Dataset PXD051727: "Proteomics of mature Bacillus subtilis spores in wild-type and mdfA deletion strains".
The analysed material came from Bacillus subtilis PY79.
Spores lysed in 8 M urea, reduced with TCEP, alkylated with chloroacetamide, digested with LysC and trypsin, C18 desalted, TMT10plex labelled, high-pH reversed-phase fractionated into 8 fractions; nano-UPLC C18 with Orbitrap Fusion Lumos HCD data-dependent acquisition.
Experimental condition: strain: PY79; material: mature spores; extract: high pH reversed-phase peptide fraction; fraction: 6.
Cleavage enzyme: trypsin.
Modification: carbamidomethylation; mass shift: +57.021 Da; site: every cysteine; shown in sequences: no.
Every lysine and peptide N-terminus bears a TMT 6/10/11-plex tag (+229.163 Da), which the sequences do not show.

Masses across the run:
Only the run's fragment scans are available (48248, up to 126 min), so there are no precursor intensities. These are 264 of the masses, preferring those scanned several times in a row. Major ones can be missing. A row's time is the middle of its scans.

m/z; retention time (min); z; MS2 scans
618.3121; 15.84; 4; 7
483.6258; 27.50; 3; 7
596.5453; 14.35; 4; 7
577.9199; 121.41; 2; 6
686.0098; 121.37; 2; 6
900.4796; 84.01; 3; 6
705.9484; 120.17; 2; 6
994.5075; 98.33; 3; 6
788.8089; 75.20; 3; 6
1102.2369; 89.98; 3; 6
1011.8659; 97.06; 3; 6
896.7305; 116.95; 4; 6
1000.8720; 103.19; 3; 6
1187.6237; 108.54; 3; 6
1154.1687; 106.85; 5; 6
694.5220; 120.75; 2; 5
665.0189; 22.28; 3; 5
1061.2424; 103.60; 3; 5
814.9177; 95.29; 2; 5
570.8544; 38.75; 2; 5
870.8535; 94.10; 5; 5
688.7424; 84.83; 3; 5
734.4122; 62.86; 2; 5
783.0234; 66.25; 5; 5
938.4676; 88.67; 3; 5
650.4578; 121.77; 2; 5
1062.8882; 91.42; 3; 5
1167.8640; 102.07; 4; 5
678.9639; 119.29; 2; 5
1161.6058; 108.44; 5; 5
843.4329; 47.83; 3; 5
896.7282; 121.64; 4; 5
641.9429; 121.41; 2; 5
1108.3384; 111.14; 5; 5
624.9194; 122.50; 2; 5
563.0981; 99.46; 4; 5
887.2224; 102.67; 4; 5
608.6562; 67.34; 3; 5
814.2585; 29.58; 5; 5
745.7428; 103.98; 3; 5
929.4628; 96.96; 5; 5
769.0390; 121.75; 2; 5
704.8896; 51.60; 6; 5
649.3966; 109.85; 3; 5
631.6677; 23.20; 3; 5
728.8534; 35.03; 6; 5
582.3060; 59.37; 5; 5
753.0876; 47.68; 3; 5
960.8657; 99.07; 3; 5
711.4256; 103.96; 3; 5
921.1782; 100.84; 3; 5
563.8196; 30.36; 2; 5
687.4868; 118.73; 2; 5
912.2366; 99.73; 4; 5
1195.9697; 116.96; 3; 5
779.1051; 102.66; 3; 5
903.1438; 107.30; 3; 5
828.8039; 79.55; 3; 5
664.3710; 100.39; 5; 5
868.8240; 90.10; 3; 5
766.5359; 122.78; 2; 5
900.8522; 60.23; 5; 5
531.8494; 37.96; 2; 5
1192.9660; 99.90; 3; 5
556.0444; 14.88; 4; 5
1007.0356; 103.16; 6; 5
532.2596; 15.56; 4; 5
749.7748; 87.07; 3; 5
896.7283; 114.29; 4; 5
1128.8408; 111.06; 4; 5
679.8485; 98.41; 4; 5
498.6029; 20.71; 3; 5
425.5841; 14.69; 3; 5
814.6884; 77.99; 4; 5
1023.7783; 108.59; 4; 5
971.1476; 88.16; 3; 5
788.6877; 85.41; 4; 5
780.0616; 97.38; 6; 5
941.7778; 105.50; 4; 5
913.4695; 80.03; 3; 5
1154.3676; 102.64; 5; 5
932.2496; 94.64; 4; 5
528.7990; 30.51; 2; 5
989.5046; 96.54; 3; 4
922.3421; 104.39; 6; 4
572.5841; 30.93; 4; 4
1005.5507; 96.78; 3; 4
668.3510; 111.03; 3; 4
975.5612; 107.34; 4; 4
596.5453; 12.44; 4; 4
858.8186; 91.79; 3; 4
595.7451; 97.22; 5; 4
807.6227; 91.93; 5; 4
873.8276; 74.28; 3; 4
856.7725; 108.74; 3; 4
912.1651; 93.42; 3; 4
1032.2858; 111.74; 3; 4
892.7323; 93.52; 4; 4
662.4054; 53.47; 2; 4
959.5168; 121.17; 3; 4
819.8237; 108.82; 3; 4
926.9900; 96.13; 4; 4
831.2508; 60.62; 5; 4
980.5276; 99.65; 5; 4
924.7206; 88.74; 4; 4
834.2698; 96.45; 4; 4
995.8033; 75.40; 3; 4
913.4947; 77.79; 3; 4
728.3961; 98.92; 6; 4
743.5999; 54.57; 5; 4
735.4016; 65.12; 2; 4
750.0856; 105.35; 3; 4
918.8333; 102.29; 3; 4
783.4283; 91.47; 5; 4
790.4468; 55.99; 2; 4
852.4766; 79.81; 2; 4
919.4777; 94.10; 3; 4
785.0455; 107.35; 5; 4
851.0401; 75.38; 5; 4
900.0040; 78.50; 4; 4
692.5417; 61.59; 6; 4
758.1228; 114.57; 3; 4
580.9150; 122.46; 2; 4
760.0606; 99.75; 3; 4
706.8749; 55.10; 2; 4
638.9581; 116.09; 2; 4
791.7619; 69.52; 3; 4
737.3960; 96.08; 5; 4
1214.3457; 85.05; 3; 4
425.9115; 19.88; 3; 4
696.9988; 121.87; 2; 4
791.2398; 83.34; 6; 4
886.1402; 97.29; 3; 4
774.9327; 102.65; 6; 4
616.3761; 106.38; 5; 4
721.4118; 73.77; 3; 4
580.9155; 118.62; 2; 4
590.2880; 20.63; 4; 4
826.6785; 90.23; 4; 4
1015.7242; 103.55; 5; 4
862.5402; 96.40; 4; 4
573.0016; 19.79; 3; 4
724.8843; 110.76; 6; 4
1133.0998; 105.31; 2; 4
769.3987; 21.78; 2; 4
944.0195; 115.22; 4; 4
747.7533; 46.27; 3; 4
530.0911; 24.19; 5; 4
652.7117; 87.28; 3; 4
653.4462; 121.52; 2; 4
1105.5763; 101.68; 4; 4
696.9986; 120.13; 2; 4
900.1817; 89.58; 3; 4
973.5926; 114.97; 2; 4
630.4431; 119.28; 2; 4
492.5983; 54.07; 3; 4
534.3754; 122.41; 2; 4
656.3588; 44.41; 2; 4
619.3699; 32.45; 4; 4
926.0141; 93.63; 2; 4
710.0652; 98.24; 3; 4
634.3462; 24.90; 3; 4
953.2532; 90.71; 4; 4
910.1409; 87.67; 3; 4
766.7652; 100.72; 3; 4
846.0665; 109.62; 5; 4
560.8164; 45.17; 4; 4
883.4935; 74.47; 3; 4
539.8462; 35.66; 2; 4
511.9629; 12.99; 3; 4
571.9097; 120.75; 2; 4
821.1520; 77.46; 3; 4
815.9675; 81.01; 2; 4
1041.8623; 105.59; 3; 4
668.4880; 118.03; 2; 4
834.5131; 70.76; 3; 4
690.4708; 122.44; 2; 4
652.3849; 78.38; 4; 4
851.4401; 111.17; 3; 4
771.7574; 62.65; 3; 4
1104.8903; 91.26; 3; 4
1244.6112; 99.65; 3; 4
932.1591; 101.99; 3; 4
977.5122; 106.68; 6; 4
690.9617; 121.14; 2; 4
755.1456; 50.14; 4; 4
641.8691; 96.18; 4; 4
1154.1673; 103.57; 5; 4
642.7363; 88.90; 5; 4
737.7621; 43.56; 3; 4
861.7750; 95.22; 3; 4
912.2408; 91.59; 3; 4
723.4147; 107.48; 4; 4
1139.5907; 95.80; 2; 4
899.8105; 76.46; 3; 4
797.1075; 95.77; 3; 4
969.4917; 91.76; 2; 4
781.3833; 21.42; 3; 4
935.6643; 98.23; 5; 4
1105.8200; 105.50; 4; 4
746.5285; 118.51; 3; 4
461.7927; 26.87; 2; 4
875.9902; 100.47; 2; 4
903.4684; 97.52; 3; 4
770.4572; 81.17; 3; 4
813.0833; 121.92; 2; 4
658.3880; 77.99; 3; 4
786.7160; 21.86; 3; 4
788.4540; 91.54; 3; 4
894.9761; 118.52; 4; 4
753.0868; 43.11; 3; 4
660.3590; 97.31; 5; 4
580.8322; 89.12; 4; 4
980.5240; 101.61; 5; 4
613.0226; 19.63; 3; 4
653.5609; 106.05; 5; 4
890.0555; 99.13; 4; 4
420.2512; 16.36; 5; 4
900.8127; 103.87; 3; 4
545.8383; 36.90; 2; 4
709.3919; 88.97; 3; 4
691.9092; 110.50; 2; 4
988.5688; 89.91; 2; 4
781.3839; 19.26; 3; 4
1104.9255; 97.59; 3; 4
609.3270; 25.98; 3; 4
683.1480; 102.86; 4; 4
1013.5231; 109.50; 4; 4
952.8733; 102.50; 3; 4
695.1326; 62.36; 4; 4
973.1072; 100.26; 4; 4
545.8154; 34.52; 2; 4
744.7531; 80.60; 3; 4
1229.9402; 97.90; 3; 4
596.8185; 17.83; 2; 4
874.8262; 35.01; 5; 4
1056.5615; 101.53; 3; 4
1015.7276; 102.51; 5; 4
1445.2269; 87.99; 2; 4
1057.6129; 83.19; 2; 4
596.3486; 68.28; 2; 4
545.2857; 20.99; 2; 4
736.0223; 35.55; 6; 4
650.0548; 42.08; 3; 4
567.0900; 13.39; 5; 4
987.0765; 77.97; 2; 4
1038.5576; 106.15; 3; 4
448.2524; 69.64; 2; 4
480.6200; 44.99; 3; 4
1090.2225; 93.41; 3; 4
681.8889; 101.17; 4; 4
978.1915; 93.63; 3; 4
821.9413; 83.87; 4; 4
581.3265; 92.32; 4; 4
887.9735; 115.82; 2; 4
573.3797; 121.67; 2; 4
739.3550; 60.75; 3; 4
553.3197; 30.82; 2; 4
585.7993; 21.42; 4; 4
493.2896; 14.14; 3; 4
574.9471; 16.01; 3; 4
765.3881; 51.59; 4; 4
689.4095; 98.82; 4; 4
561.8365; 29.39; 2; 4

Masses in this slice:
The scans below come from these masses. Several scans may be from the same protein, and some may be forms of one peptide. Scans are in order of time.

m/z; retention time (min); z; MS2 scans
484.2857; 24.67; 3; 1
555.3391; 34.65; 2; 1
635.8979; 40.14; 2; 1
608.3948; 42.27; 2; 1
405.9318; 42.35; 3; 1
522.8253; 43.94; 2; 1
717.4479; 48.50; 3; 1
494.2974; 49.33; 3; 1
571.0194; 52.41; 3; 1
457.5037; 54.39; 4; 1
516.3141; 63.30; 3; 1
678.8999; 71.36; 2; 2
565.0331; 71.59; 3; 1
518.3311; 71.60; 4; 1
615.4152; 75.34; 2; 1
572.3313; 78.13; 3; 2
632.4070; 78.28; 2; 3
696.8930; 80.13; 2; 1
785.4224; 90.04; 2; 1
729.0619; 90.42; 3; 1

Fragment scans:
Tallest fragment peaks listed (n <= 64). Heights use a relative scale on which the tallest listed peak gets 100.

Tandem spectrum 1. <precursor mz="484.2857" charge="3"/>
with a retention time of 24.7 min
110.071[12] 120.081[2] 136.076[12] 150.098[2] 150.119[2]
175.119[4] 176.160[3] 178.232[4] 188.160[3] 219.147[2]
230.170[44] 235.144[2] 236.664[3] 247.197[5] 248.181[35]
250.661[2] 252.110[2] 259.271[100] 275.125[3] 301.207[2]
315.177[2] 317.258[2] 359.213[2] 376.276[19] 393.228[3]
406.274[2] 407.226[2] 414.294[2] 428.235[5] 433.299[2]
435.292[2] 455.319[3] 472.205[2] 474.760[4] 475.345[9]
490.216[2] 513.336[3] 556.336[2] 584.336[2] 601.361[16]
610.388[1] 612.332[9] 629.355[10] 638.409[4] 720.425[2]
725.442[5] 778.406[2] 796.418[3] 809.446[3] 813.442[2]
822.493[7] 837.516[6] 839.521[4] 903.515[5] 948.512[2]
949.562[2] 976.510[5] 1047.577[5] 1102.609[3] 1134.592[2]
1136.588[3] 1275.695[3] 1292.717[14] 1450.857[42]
Assignment: RNEPSYVK - secure, 99%
Protein: Uncharacterized metal-dependent hydrolase YabD (yabD, P37545)
Explained peaks:
  376.276 y1
  475.345 y2
  638.409 y3
  725.442 y4
  822.493 y5
  250.661 b2²⁺
  629.355 b3
  813.442 b5
  407.226 b5²⁺
  976.510 b6
  1047.577 y7-H2O
  612.332 b3-NH3
  796.418 b5-NH3
  601.361 a3
  948.512 a6
  136.076 immonium Y
  230.170 tag ion

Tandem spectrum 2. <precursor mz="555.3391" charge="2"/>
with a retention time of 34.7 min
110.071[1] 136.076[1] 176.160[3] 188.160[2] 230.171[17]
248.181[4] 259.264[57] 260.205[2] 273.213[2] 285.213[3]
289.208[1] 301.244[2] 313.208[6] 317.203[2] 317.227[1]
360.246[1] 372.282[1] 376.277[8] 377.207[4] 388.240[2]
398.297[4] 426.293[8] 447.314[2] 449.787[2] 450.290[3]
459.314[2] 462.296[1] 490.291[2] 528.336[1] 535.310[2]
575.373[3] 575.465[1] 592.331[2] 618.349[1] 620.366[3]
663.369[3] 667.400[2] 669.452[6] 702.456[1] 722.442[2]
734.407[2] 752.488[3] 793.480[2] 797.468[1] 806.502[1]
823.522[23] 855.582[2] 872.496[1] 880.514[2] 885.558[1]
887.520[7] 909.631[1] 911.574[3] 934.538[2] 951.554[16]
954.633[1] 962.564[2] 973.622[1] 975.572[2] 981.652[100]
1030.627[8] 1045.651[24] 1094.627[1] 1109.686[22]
Assignment: SAFGAAK - probable, 90%
Protein: Putative oxidoreductase YtkK (ytkK, O34308)
Explained peaks:
  376.277 y1
  447.314 y2
  575.373 y4
  722.442 y5
  793.480 y6
  317.203 b1
  388.240 b2
  535.310 b3
  592.331 b4
  663.369 b5
  734.407 b6
  289.208 a1
  360.246 a2
  230.171 tag ion

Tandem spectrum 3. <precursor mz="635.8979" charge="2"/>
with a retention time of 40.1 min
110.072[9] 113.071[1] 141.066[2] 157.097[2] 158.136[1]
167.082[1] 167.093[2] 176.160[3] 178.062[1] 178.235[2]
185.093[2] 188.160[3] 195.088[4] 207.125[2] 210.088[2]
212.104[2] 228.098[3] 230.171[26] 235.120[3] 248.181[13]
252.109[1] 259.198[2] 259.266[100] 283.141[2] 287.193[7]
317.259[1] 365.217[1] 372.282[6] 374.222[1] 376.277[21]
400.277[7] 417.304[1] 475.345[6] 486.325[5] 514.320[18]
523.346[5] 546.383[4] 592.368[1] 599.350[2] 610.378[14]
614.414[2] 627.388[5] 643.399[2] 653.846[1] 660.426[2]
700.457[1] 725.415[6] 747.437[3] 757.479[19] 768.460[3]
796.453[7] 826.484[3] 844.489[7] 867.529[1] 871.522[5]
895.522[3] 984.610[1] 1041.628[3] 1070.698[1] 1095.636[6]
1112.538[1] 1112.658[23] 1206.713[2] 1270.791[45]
Assignment: GLNPNAVK - secure, 99%
Protein: Arsenate reductase (arsC, P45947)
Explained peaks:
  376.277 y1
  475.345 y2
  546.383 y3
  660.426 y4
  757.479 y5
  871.522 y6
  984.610 y7
  287.193 b1
  400.277 b2
  514.320 b3
  725.415 b5
  796.453 b6
  895.522 b7
  643.399 y4-NH3
  259.198 a1
  372.282 a2
  486.325 a3
  768.460 a6
  867.529 a7
  627.388 precursor-NH3²⁺
  1270.791 precursor
  283.141 int PNA
  230.171 tag ion

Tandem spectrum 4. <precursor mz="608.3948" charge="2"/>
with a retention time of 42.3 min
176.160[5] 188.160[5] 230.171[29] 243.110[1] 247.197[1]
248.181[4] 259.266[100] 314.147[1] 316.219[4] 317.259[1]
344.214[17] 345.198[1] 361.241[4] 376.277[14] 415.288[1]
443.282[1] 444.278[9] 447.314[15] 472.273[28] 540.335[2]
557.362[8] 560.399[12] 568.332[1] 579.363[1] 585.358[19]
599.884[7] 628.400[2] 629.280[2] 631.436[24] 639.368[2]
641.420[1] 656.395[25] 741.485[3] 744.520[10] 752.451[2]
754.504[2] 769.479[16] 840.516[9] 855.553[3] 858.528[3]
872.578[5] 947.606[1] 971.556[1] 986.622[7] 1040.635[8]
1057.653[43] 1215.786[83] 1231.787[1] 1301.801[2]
Assignment: NQIALAK - secure, 99%
Protein: Uncharacterized metal-dependent hydrolase YabD (yabD, P37545)
Explained peaks:
  376.277 y1
  447.314 y2
  560.399 y3
  631.436 y4
  316.219 y4²⁺
  744.520 y5
  872.578 y6
  344.214 b1
  472.273 b2
  585.358 b3
  656.395 b4
  769.479 b5
  840.516 b6
  855.553 y6-NH3
  568.332 b3-NH3
  639.368 b4-NH3
  752.451 b5-NH3
  444.278 a2
  557.362 a3
  628.400 a4
  741.485 a5
  599.884 precursor-NH3²⁺
  1215.786 precursor
  230.171 tag ion

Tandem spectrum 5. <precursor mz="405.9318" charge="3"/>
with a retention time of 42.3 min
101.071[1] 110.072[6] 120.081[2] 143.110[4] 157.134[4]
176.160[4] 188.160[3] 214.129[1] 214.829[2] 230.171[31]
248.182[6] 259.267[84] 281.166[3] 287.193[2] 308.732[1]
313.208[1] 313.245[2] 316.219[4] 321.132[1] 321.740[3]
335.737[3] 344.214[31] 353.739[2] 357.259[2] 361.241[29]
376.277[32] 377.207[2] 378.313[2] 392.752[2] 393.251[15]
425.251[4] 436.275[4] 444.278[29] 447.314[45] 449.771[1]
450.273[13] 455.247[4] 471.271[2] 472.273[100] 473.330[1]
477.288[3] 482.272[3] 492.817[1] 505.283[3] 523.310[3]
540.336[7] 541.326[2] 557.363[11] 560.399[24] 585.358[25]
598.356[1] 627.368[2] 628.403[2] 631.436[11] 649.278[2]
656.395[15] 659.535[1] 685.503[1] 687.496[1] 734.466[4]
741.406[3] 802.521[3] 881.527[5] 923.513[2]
The same neutral mass as scan 4, at another charge and at about the same time. Shared peaks include that scan's b2, b3, b4, y1, y2, y3, y4 and y4²⁺.
Assignment: NQIALAK - secure, 99%
Protein: Uncharacterized metal-dependent hydrolase YabD (yabD, P37545)
Explained peaks:
  376.277 y1
  447.314 y2
  560.399 y3
  631.436 y4
  316.219 y4²⁺
  344.214 b1
  472.273 b2
  585.358 b3
  656.395 b4
  455.247 b2-NH3
  444.278 a2
  557.363 a3
  628.403 a4
  101.071 immonium Q
  230.171 tag ion

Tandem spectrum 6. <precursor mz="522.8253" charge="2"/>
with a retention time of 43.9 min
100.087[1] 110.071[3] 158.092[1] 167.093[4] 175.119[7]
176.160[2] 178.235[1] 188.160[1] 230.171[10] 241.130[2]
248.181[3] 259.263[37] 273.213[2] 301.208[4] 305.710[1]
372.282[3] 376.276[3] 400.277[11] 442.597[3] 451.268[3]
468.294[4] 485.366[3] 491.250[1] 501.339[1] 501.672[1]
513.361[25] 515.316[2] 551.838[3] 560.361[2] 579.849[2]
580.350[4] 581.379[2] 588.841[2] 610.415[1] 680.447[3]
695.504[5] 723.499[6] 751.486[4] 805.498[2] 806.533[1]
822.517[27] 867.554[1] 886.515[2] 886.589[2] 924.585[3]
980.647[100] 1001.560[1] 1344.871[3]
Assignment: AVIPIM[Oxidation]R - probable, 90%; AVIPLM[Oxidation]R - outside chance, 5%
Protein: Putative oxidoreductase YtkK (ytkK, O34308)
Explained peaks (top candidate):
  175.119 y1
  301.208 b1
  400.277 b2
  513.361 b3
  610.415 b4
  723.499 b5
  158.092 y1-NH3
  468.294 y4-CH4SO
  581.379 y5-CH4SO
  680.447 y6-CH4SO
  806.533 b6-CH4SO
  273.213 a1
  372.282 a2
  485.366 a3
  695.504 a5
  230.171 tag ion

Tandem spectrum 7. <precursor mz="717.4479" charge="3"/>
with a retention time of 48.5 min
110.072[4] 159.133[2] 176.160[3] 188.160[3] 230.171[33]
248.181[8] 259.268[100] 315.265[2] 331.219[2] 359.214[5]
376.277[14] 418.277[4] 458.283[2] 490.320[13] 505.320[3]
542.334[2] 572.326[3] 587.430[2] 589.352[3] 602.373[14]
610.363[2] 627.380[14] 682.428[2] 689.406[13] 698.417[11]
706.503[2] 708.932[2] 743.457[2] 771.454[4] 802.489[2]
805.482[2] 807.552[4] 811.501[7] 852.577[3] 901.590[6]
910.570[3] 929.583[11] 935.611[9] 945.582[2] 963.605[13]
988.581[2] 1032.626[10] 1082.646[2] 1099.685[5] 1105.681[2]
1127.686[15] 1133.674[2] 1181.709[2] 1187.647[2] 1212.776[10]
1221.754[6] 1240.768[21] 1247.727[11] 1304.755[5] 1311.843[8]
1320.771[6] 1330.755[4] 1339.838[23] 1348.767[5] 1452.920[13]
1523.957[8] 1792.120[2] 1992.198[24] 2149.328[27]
Assignment: EVNKPTLVIAHNK - secure, 99%
Protein: UvrABC system protein B (uvrB, P37954)
Explained peaks:
  376.277 y1
  490.320 y2
  627.380 y3
  698.417 y4
  811.501 y5
  910.570 y6
  1221.754 y9
  1792.120 y12
  359.214 b1
  458.283 b2
  572.326 b3
  929.583 b4
  1127.686 b6
  1240.768 b7
  1339.838 b8
  1452.920 b9
  1523.957 b10
  602.373 y9-H2O²⁺
  331.219 a1
  901.590 a4
  1099.685 a6
  1212.776 a7
  1311.843 a8
  110.072 immonium H
  230.171 tag ion

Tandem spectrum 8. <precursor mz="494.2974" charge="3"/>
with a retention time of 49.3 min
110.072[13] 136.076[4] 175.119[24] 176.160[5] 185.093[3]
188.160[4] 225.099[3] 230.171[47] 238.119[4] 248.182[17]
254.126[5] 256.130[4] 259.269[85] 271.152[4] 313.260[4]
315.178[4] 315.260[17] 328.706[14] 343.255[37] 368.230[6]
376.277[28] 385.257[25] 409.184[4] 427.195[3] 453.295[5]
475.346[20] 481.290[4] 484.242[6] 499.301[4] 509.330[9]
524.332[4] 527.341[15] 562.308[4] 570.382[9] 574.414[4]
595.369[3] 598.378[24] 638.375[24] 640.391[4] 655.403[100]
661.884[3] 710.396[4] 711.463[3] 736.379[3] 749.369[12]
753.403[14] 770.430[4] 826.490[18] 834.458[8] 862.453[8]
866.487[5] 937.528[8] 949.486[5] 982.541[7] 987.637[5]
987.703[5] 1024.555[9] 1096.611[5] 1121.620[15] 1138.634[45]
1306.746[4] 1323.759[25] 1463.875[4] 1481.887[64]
Assignment: LPSALDNRPLR - secure, 99%
Protein: UvrABC system protein B (uvrB, P37954)
Explained peaks:
  175.119 y1
  385.257 y3
  655.403 y5
  770.430 y6
  1138.634 y10
  343.255 b1
  527.341 b3
  598.378 b4
  711.463 b5
  826.490 b6
  368.230 y3-NH3
  524.332 y4-NH3
  638.375 y5-NH3
  753.403 y6-NH3
  866.487 y7-NH3
  937.528 y8-NH3
  1024.555 y9-NH3
  1121.620 y10-NH3
  509.330 b3-H2O
  315.260 a1
  570.382 a4
  185.093 int PS
  238.119 int PSA-H2O
  256.130 int PSA
  271.152 int NR
  481.290 int NRPL
  484.242 int PSALD
  230.171 tag ion

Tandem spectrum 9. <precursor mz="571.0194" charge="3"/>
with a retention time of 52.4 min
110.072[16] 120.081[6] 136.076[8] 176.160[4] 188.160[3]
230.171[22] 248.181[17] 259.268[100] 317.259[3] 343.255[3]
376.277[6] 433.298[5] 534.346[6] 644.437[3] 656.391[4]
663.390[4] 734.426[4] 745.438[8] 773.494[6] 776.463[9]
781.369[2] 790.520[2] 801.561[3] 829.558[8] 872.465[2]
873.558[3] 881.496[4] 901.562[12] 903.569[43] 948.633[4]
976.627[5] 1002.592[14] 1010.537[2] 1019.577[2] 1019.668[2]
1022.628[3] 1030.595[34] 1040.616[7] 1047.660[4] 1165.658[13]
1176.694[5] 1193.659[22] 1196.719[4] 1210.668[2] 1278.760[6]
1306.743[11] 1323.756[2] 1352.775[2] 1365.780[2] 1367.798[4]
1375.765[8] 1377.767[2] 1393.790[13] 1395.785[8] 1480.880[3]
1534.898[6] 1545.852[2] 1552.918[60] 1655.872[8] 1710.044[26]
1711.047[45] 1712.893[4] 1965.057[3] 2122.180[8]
Assignment: LKEFAETGK at M+1 - probable, 90%
Protein: Arsenate reductase (arsC, P45947)
Explained peaks:
  376.277 y1
  433.298 y2
  534.346 y3
  663.390 y4
  734.426 y5
  881.496 y6
  1010.537 y7
  1367.798 y8
  343.255 b1
  829.558 b3
  976.627 b4
  1047.660 b5
  801.561 a3
  948.633 a4
  1019.668 a5
  1710.044 precursor
  120.081 immonium F
  230.171 tag ion
  1711.047 precursor 13C

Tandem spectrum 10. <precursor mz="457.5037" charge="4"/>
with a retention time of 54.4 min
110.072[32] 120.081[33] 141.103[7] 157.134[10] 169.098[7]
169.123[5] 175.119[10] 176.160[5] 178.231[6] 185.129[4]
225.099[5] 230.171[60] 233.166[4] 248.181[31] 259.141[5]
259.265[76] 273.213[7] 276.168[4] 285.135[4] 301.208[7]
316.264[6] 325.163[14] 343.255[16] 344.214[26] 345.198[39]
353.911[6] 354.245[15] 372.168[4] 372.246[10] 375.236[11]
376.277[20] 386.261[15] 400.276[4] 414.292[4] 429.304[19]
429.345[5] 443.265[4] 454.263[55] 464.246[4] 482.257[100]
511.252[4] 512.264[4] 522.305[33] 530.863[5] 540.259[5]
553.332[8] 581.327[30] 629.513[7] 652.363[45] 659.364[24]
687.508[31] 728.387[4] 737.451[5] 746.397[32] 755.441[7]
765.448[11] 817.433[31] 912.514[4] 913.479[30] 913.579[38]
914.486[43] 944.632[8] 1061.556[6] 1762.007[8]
Assignment: DHVAIFPASHFVTR at M+1 - secure, 99%
Protein: UvrABC system protein B (uvrB, P37954)
Explained peaks:
  175.119 y1
  276.168 y2
  375.236 y3
  522.305 y4
  659.364 y5
  746.397 y6
  817.433 y7
  914.486 y8
  1061.556 y9
  345.198 b1
  482.257 b2
  581.327 b3
  652.363 b4
  765.448 b5
  912.514 b6
  259.141 y2-NH3
  728.387 y6-H2O
  464.246 b2-H2O
  454.263 a2
  553.332 a3
  737.451 a5
  141.103 int PA-CO
  157.134 int AI-CO
  169.098 int PA
  185.129 int AI
  225.099 int SH
  285.135 int HF
  372.168 int SHF
  540.259 int PASHF
  110.072 immonium H
  120.081 immonium F
  230.171 tag ion

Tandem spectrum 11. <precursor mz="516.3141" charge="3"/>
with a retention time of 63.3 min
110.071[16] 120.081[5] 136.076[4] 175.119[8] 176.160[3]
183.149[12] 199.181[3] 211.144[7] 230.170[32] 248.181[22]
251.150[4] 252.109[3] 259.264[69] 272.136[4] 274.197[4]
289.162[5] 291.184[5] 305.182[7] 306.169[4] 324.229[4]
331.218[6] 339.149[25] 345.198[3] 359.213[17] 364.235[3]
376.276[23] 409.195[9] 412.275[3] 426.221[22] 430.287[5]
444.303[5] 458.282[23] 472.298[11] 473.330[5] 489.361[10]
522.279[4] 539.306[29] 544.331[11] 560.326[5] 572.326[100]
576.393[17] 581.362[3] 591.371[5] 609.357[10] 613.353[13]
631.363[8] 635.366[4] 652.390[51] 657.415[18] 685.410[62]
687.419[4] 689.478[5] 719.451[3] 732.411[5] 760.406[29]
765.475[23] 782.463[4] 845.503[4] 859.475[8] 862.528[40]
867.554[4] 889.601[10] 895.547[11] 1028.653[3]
Assignment: EVNLPIIIHNR - secure, 99%
Protein: Uncharacterized metal-dependent hydrolase YabD (yabD, P37545)
Explained peaks:
  175.119 y1
  289.162 y2
  426.221 y3
  539.306 y4
  652.390 y5
  765.475 y6
  862.528 y7
  359.213 b1
  458.282 b2
  572.326 b3
  685.410 b4
  782.463 b5
  895.547 b6
  272.136 y2-NH3
  409.195 y3-NH3
  522.279 y4-NH3
  635.366 y5-NH3
  845.503 y7-NH3
  331.218 a1
  430.287 a2
  544.331 a3
  657.415 a4
  867.554 a6
  183.149 int LP-CO
  211.144 int LP
  251.150 int IH
  252.109 int HN
  324.229 int LPI
  364.235 int IIH
  110.071 immonium H
  230.170 tag ion

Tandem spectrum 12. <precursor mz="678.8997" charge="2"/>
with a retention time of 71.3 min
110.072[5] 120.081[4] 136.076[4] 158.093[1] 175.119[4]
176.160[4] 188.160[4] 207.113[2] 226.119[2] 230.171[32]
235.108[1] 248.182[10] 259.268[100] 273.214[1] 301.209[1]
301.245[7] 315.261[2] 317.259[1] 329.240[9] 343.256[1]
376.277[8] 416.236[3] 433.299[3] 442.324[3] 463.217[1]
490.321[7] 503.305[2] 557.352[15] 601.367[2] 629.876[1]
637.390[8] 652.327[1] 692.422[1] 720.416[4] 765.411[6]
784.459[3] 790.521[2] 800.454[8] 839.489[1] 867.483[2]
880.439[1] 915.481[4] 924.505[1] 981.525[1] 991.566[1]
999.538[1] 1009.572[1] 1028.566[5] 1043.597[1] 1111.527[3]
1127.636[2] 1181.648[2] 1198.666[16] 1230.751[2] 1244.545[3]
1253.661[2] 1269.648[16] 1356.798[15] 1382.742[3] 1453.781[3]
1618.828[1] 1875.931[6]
Assignment: VLDYFGGK - secure, 99%
Protein: CCA-adding enzyme (cca, P42977)
Explained peaks:
  376.277 y1
  433.299 y2
  490.321 y3
  637.390 y4
  800.454 y5
  915.481 y6
  1028.566 y7
  329.240 b1
  442.324 b2
  557.352 b3
  720.416 b4
  867.483 b5
  924.505 b6
  981.525 b7
  301.245 a1
  692.422 a4
  839.489 a5
  1356.798 precursor
  120.081 immonium F
  136.076 immonium Y
  230.171 tag ion

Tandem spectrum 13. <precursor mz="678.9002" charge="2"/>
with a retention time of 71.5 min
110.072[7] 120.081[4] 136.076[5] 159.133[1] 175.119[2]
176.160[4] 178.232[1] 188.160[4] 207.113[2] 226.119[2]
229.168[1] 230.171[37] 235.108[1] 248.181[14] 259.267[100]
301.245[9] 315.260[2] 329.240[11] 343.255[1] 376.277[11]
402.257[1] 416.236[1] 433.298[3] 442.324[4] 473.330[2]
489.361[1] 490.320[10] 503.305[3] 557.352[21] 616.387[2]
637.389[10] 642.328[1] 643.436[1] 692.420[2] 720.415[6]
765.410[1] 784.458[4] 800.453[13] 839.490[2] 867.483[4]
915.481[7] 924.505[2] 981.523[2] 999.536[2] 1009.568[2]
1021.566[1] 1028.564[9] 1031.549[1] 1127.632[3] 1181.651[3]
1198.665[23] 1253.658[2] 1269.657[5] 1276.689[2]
The same precursor as scan 12 and at about the same time. Shared peaks include scan 12's b7, y1, y2, y3, y4, y5, y6 and y7.
Assignment: VLDYFGGK - secure, 99%
Protein: CCA-adding enzyme (cca, P42977)
Explained peaks:
  376.277 y1
  433.298 y2
  490.320 y3
  637.389 y4
  800.453 y5
  915.481 y6
  1028.564 y7
  329.240 b1
  442.324 b2
  557.352 b3
  720.415 b4
  867.483 b5
  924.505 b6
  981.523 b7
  301.245 a1
  692.420 a4
  839.490 a5
  120.081 immonium F
  136.076 immonium Y
  230.171 tag ion

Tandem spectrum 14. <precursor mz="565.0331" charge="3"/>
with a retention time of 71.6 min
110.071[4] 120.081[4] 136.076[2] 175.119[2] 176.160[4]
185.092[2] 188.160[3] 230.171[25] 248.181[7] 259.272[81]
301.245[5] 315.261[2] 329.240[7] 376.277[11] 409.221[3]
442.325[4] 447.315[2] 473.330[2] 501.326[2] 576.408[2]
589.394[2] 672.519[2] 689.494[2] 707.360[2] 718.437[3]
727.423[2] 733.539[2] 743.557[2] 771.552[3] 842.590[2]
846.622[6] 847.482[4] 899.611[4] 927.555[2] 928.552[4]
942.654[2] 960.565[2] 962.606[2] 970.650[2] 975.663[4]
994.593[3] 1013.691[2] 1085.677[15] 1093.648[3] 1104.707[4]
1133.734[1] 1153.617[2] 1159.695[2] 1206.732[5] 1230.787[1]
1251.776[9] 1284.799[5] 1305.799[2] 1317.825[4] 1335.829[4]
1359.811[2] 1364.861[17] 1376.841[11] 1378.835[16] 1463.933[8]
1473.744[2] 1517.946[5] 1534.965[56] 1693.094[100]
Assignment: VLFEELKK - secure, 99%
Protein: D-alanine--D-alanyl carrier protein ligase (dltA, P39581)
Explained peaks:
  376.277 y1
  733.539 y2
  846.622 y3
  975.663 y4
  1104.707 y5
  1251.776 y6
  1364.861 y7
  329.240 b1
  442.325 b2
  589.394 b3
  718.437 b4
  847.482 b5
  960.565 b6
  1317.825 b7
  301.245 a1
  1693.094 precursor
  120.081 immonium F
  230.171 tag ion

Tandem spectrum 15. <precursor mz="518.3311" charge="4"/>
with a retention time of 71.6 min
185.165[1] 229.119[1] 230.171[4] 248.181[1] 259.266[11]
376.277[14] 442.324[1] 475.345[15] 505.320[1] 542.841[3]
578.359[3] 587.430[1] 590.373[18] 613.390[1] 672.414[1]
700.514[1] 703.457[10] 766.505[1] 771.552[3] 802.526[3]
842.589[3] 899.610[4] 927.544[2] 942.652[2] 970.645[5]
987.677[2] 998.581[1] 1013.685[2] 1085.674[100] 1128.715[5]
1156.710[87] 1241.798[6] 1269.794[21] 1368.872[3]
Assignment: KNTLAYLYLKR - favoured, 65%
Protein: Polyprenyl synthetase family protein (P5633_08090, A0AAX3RTF0), if the peptide is right
Explained peaks:
  542.841 y6²⁺
  578.359 y7²⁺
  587.430 b1
  802.526 b3
  230.171 tag ion

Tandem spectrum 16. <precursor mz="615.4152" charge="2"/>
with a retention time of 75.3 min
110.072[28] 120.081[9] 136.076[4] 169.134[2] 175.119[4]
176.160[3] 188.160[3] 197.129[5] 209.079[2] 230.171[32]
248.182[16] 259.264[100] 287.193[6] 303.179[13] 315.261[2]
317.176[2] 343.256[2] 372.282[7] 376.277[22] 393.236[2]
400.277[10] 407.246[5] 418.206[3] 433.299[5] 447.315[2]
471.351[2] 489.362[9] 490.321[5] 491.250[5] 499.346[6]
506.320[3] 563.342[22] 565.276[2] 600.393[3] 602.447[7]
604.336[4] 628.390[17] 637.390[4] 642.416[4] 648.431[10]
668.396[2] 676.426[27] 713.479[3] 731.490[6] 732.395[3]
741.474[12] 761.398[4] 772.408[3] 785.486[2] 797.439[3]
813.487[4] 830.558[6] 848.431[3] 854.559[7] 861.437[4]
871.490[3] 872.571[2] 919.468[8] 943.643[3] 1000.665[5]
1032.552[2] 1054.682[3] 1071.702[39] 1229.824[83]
Assignment: LGVIELK - outside chance, 35%; LGVEILK - outside chance, 10%
Protein: Mg(2+)/citrate complex secondary transporter (citM, P55069), if the peptide is right
Explained peaks (top candidate):
  376.277 y1
  489.362 y2
  731.490 y4
  830.558 y5
  343.256 b1
  400.277 b2
  499.346 b3
  741.474 b5
  854.559 b6
  600.393 y3-H2O
  713.479 y4-H2O
  315.261 a1
  372.282 a2
  471.351 a3
  1229.824 precursor
  230.171 tag ion

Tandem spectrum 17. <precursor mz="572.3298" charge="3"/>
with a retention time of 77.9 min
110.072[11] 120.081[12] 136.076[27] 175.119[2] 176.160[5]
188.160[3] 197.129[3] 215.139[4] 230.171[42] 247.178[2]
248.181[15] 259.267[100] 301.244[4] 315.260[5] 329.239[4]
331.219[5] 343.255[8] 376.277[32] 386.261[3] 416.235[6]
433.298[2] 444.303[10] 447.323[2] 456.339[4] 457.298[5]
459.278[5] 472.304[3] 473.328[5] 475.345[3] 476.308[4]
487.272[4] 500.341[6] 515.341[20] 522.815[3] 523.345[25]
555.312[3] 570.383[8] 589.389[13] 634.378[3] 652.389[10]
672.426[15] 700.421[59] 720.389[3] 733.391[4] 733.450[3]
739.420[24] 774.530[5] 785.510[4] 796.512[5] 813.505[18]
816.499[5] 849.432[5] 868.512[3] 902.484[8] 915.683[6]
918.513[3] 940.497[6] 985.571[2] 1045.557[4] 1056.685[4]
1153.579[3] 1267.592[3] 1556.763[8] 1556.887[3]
Assignment: TLAGQLYSEFK - secure, 99%
Protein: UvrABC system protein B (uvrB, P37954)
Explained peaks:
  376.277 y1
  523.345 y2
  652.389 y3
  739.420 y4
  902.484 y5
  331.219 b1
  444.303 b2
  515.341 b3
  700.421 b5
  813.505 b6
  634.378 y3-H2O
  672.426 a5
  785.510 a6
  120.081 immonium F
  136.076 immonium Y
  230.171 tag ion

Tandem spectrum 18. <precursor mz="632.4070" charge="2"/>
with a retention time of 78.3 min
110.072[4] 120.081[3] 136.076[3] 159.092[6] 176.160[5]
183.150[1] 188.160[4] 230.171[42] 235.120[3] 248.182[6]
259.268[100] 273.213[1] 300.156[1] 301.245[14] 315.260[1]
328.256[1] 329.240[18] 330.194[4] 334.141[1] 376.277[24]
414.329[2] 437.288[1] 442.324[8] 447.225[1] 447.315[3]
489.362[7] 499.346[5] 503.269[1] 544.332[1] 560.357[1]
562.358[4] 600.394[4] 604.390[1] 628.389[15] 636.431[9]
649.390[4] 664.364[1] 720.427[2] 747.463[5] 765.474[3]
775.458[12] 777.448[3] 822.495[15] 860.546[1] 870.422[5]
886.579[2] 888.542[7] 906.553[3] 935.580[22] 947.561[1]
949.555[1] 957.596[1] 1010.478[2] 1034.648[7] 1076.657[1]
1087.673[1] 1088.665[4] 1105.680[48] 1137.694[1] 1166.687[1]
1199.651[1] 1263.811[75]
Assignment: VLGEFLK - secure, 99%
Protein: Uncharacterized protein YwhD (ywhD, P70996)
Explained peaks:
  376.277 y1
  489.362 y2
  636.431 y3
  765.474 y4
  822.495 y5
  935.580 y6
  329.240 b1
  442.324 b2
  499.346 b3
  628.389 b4
  775.458 b5
  888.542 b6
  747.463 y4-H2O
  301.245 a1
  414.329 a2
  600.394 a4
  860.546 a6
  1263.811 precursor
  300.156 int LGE
  334.141 int GEF
  447.225 int LGEF
  120.081 immonium F
  230.171 tag ion

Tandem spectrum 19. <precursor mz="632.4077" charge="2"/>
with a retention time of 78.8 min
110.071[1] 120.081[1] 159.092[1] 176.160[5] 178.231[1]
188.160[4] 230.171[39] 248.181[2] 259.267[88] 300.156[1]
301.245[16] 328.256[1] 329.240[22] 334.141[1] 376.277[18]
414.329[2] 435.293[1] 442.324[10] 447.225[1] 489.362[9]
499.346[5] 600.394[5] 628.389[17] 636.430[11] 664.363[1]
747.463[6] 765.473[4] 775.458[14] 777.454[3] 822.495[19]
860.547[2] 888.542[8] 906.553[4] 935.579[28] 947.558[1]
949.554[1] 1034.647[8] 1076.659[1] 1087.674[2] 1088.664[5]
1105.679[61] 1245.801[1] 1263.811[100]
The same precursor as scan 18. Shared peaks include that scan's b5, b6, y1, y2, y3, y4, y5 and y6.
Assignment: VLGEFLK - secure, 99%
Protein: Uncharacterized protein YwhD (ywhD, P70996)
Explained peaks:
  376.277 y1
  489.362 y2
  636.430 y3
  765.473 y4
  822.495 y5
  935.579 y6
  329.240 b1
  442.324 b2
  499.346 b3
  628.389 b4
  775.458 b5
  888.542 b6
  747.463 y4-H2O
  301.245 a1
  414.329 a2
  600.394 a4
  860.547 a6
  1263.811 precursor
  300.156 int LGE
  334.141 int GEF
  447.225 int LGEF
  120.081 immonium F
  230.171 tag ion

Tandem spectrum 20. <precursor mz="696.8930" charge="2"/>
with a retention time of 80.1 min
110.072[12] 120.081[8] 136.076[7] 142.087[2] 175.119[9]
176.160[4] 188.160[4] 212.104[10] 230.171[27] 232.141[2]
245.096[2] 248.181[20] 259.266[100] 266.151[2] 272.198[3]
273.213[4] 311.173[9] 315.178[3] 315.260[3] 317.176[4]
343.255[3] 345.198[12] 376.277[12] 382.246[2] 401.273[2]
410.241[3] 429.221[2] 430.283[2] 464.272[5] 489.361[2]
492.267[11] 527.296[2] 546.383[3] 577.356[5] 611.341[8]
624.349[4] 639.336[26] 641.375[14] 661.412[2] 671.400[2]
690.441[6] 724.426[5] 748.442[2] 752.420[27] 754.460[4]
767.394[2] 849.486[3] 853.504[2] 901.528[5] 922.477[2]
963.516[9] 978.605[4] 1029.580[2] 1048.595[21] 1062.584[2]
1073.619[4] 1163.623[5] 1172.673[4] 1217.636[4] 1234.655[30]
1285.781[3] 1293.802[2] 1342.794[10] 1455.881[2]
Assignment: DFFIPNVVGR - secure, 99%
Protein: o-succinylbenzoate synthase (menC, O34514)
Explained peaks:
  175.119 y1
  232.141 y2
  430.283 y4
  641.375 y6
  754.460 y7
  901.528 y8
  1048.595 y9
  345.198 b1
  492.267 b2
  639.336 b3
  752.420 b4
  963.516 b6
  1062.584 b7
  527.296 y5-NH3
  624.349 y6-NH3
  464.272 a2
  611.341 a3
  724.426 a4
  311.173 int PNV
  410.241 int PNVV
  120.081 immonium F
  230.171 tag ion

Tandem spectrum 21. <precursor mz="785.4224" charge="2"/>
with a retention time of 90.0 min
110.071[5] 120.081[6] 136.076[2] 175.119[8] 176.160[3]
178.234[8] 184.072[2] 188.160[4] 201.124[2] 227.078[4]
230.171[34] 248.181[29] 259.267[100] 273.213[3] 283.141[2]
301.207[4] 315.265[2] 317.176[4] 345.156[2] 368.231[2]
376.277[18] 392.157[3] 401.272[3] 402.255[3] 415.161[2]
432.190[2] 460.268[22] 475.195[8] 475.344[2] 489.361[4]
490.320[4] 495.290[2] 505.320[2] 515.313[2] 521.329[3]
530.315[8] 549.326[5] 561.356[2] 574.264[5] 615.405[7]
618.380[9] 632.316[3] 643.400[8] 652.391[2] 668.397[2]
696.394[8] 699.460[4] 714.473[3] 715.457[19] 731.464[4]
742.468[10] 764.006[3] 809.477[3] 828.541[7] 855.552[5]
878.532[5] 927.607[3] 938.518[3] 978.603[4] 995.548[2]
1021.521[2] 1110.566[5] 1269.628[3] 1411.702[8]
Assignment: ATFFLEGN[Deamidated]WVR - probable, 90%
Protein: Uncharacterized protein YlxY (ylxY, P50850)
Explained peaks:
  175.119 y1
  460.268 y3
  632.316 y5
  1021.521 y8
  1269.628 y10
  301.207 b1
  402.255 b2
  549.326 b3
  696.394 b4
  809.477 b5
  938.518 b6
  995.548 b7
  1110.566 b8
  273.213 a1
  521.329 a3
  668.397 a4
  120.081 immonium F
  230.171 tag ion

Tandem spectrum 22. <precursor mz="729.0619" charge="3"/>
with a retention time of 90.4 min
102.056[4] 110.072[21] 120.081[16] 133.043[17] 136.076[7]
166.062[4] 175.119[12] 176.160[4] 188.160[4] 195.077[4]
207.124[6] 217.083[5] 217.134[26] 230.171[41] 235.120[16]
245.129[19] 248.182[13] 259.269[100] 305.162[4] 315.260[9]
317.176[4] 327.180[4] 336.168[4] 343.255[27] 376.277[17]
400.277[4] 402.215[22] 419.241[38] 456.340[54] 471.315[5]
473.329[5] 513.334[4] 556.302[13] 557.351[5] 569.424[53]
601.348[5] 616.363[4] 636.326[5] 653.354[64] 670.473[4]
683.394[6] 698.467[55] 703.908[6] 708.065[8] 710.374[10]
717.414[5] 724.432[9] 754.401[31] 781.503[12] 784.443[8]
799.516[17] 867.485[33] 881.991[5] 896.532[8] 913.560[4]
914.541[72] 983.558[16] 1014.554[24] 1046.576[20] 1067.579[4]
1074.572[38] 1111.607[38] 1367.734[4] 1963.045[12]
Assignment: LLIETDCPFLTPHPFR - secure, 99%
Protein: Uncharacterized metal-dependent hydrolase YabD (yabD, P37545)
Explained peaks:
  175.119 y1
  419.241 y3
  556.302 y4
  653.354 y5
  327.180 y5²⁺
  754.401 y6
  867.485 y7
  1014.554 y8
  1111.607 y9
  636.326 y10²⁺
  343.255 b1
  456.340 b2
  569.424 b3
  698.467 b4
  799.516 b5
  914.541 b6
  1074.572 b7
  305.162 y2-NH3
  402.215 y3-NH3
  781.503 b5-H2O
  896.532 b6-H2O
  315.260 a1
  670.473 a4
  1046.576 a7
  207.124 int PH-CO
  217.083 int TD
  217.134 int PF-CO
  235.120 int PH
  245.129 int PF
  336.168 int TPH
  102.056 immonium E
  110.072 immonium H
  120.081 immonium F
  133.043 immonium C(cam)
  230.171 tag ion

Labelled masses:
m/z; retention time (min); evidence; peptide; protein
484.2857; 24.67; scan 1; RNEPSYVK; yabD
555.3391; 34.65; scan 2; SAFGAAK; ytkK
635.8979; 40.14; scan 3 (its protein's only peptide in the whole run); GLNPNAVK; arsC (rests on one peptide)
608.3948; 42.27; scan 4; NQIALAK; yabD
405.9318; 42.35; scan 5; NQIALAK; yabD
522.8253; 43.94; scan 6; AVIPIM[Oxidation]R; ytkK
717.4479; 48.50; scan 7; EVNKPTLVIAHNK; uvrB
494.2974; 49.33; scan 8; LPSALDNRPLR; uvrB
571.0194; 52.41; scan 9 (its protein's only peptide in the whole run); LKEFAETGK at M+1; arsC (rests on one peptide)
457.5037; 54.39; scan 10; DHVAIFPASHFVTR at M+1; uvrB
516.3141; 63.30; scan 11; EVNLPIIIHNR; yabD
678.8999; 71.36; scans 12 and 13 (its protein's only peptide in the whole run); VLDYFGGK; cca (rests on one peptide)
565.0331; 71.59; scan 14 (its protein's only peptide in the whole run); VLFEELKK; dltA (rests on one peptide)
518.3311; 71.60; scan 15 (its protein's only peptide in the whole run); KNTLAYLYLKR (uncertain); Polyprenyl synthetase family protein (A0AAX3RTF0), if the peptide is right (rests on one peptide)
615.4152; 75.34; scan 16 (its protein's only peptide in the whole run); LGVIELK (only a guess); citM, if the peptide is right (rests on one peptide)
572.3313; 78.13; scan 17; TLAGQLYSEFK; uvrB
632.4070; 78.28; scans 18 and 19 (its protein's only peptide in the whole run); VLGEFLK; ywhD (rests on one peptide)
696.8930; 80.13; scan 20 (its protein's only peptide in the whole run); DFFIPNVVGR; menC (rests on one peptide)
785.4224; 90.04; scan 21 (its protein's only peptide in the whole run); ATFFLEGN[Deamidated]WVR; ylxY (rests on one peptide)
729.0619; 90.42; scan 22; LLIETDCPFLTPHPFR; yabD

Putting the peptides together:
- Scans 1, 4, 5, 11 and 22: 4 peptides of Uncharacterized metal-dependent hydrolase YabD (yabD, P37545). These scans cover residues 113-130, 198-213 and 216-223 of its 255 residues.
- Scans 2 and 6: 2 peptides of Putative oxidoreductase YtkK (ytkK, O34308). These scans cover residues 122-128 and 153-159 of its 255 residues.
- Scans 3 and 9: 2 peptides of Arsenate reductase (arsC, P45947). These scans cover residues 43-50 and 131-139 of its 139 residues.
- Scans 7, 8, 10 and 17: 4 peptides of UvrABC system protein B (uvrB, P37954). These scans cover residues 55-78, 239-252 and 368-378 of its 661 residues.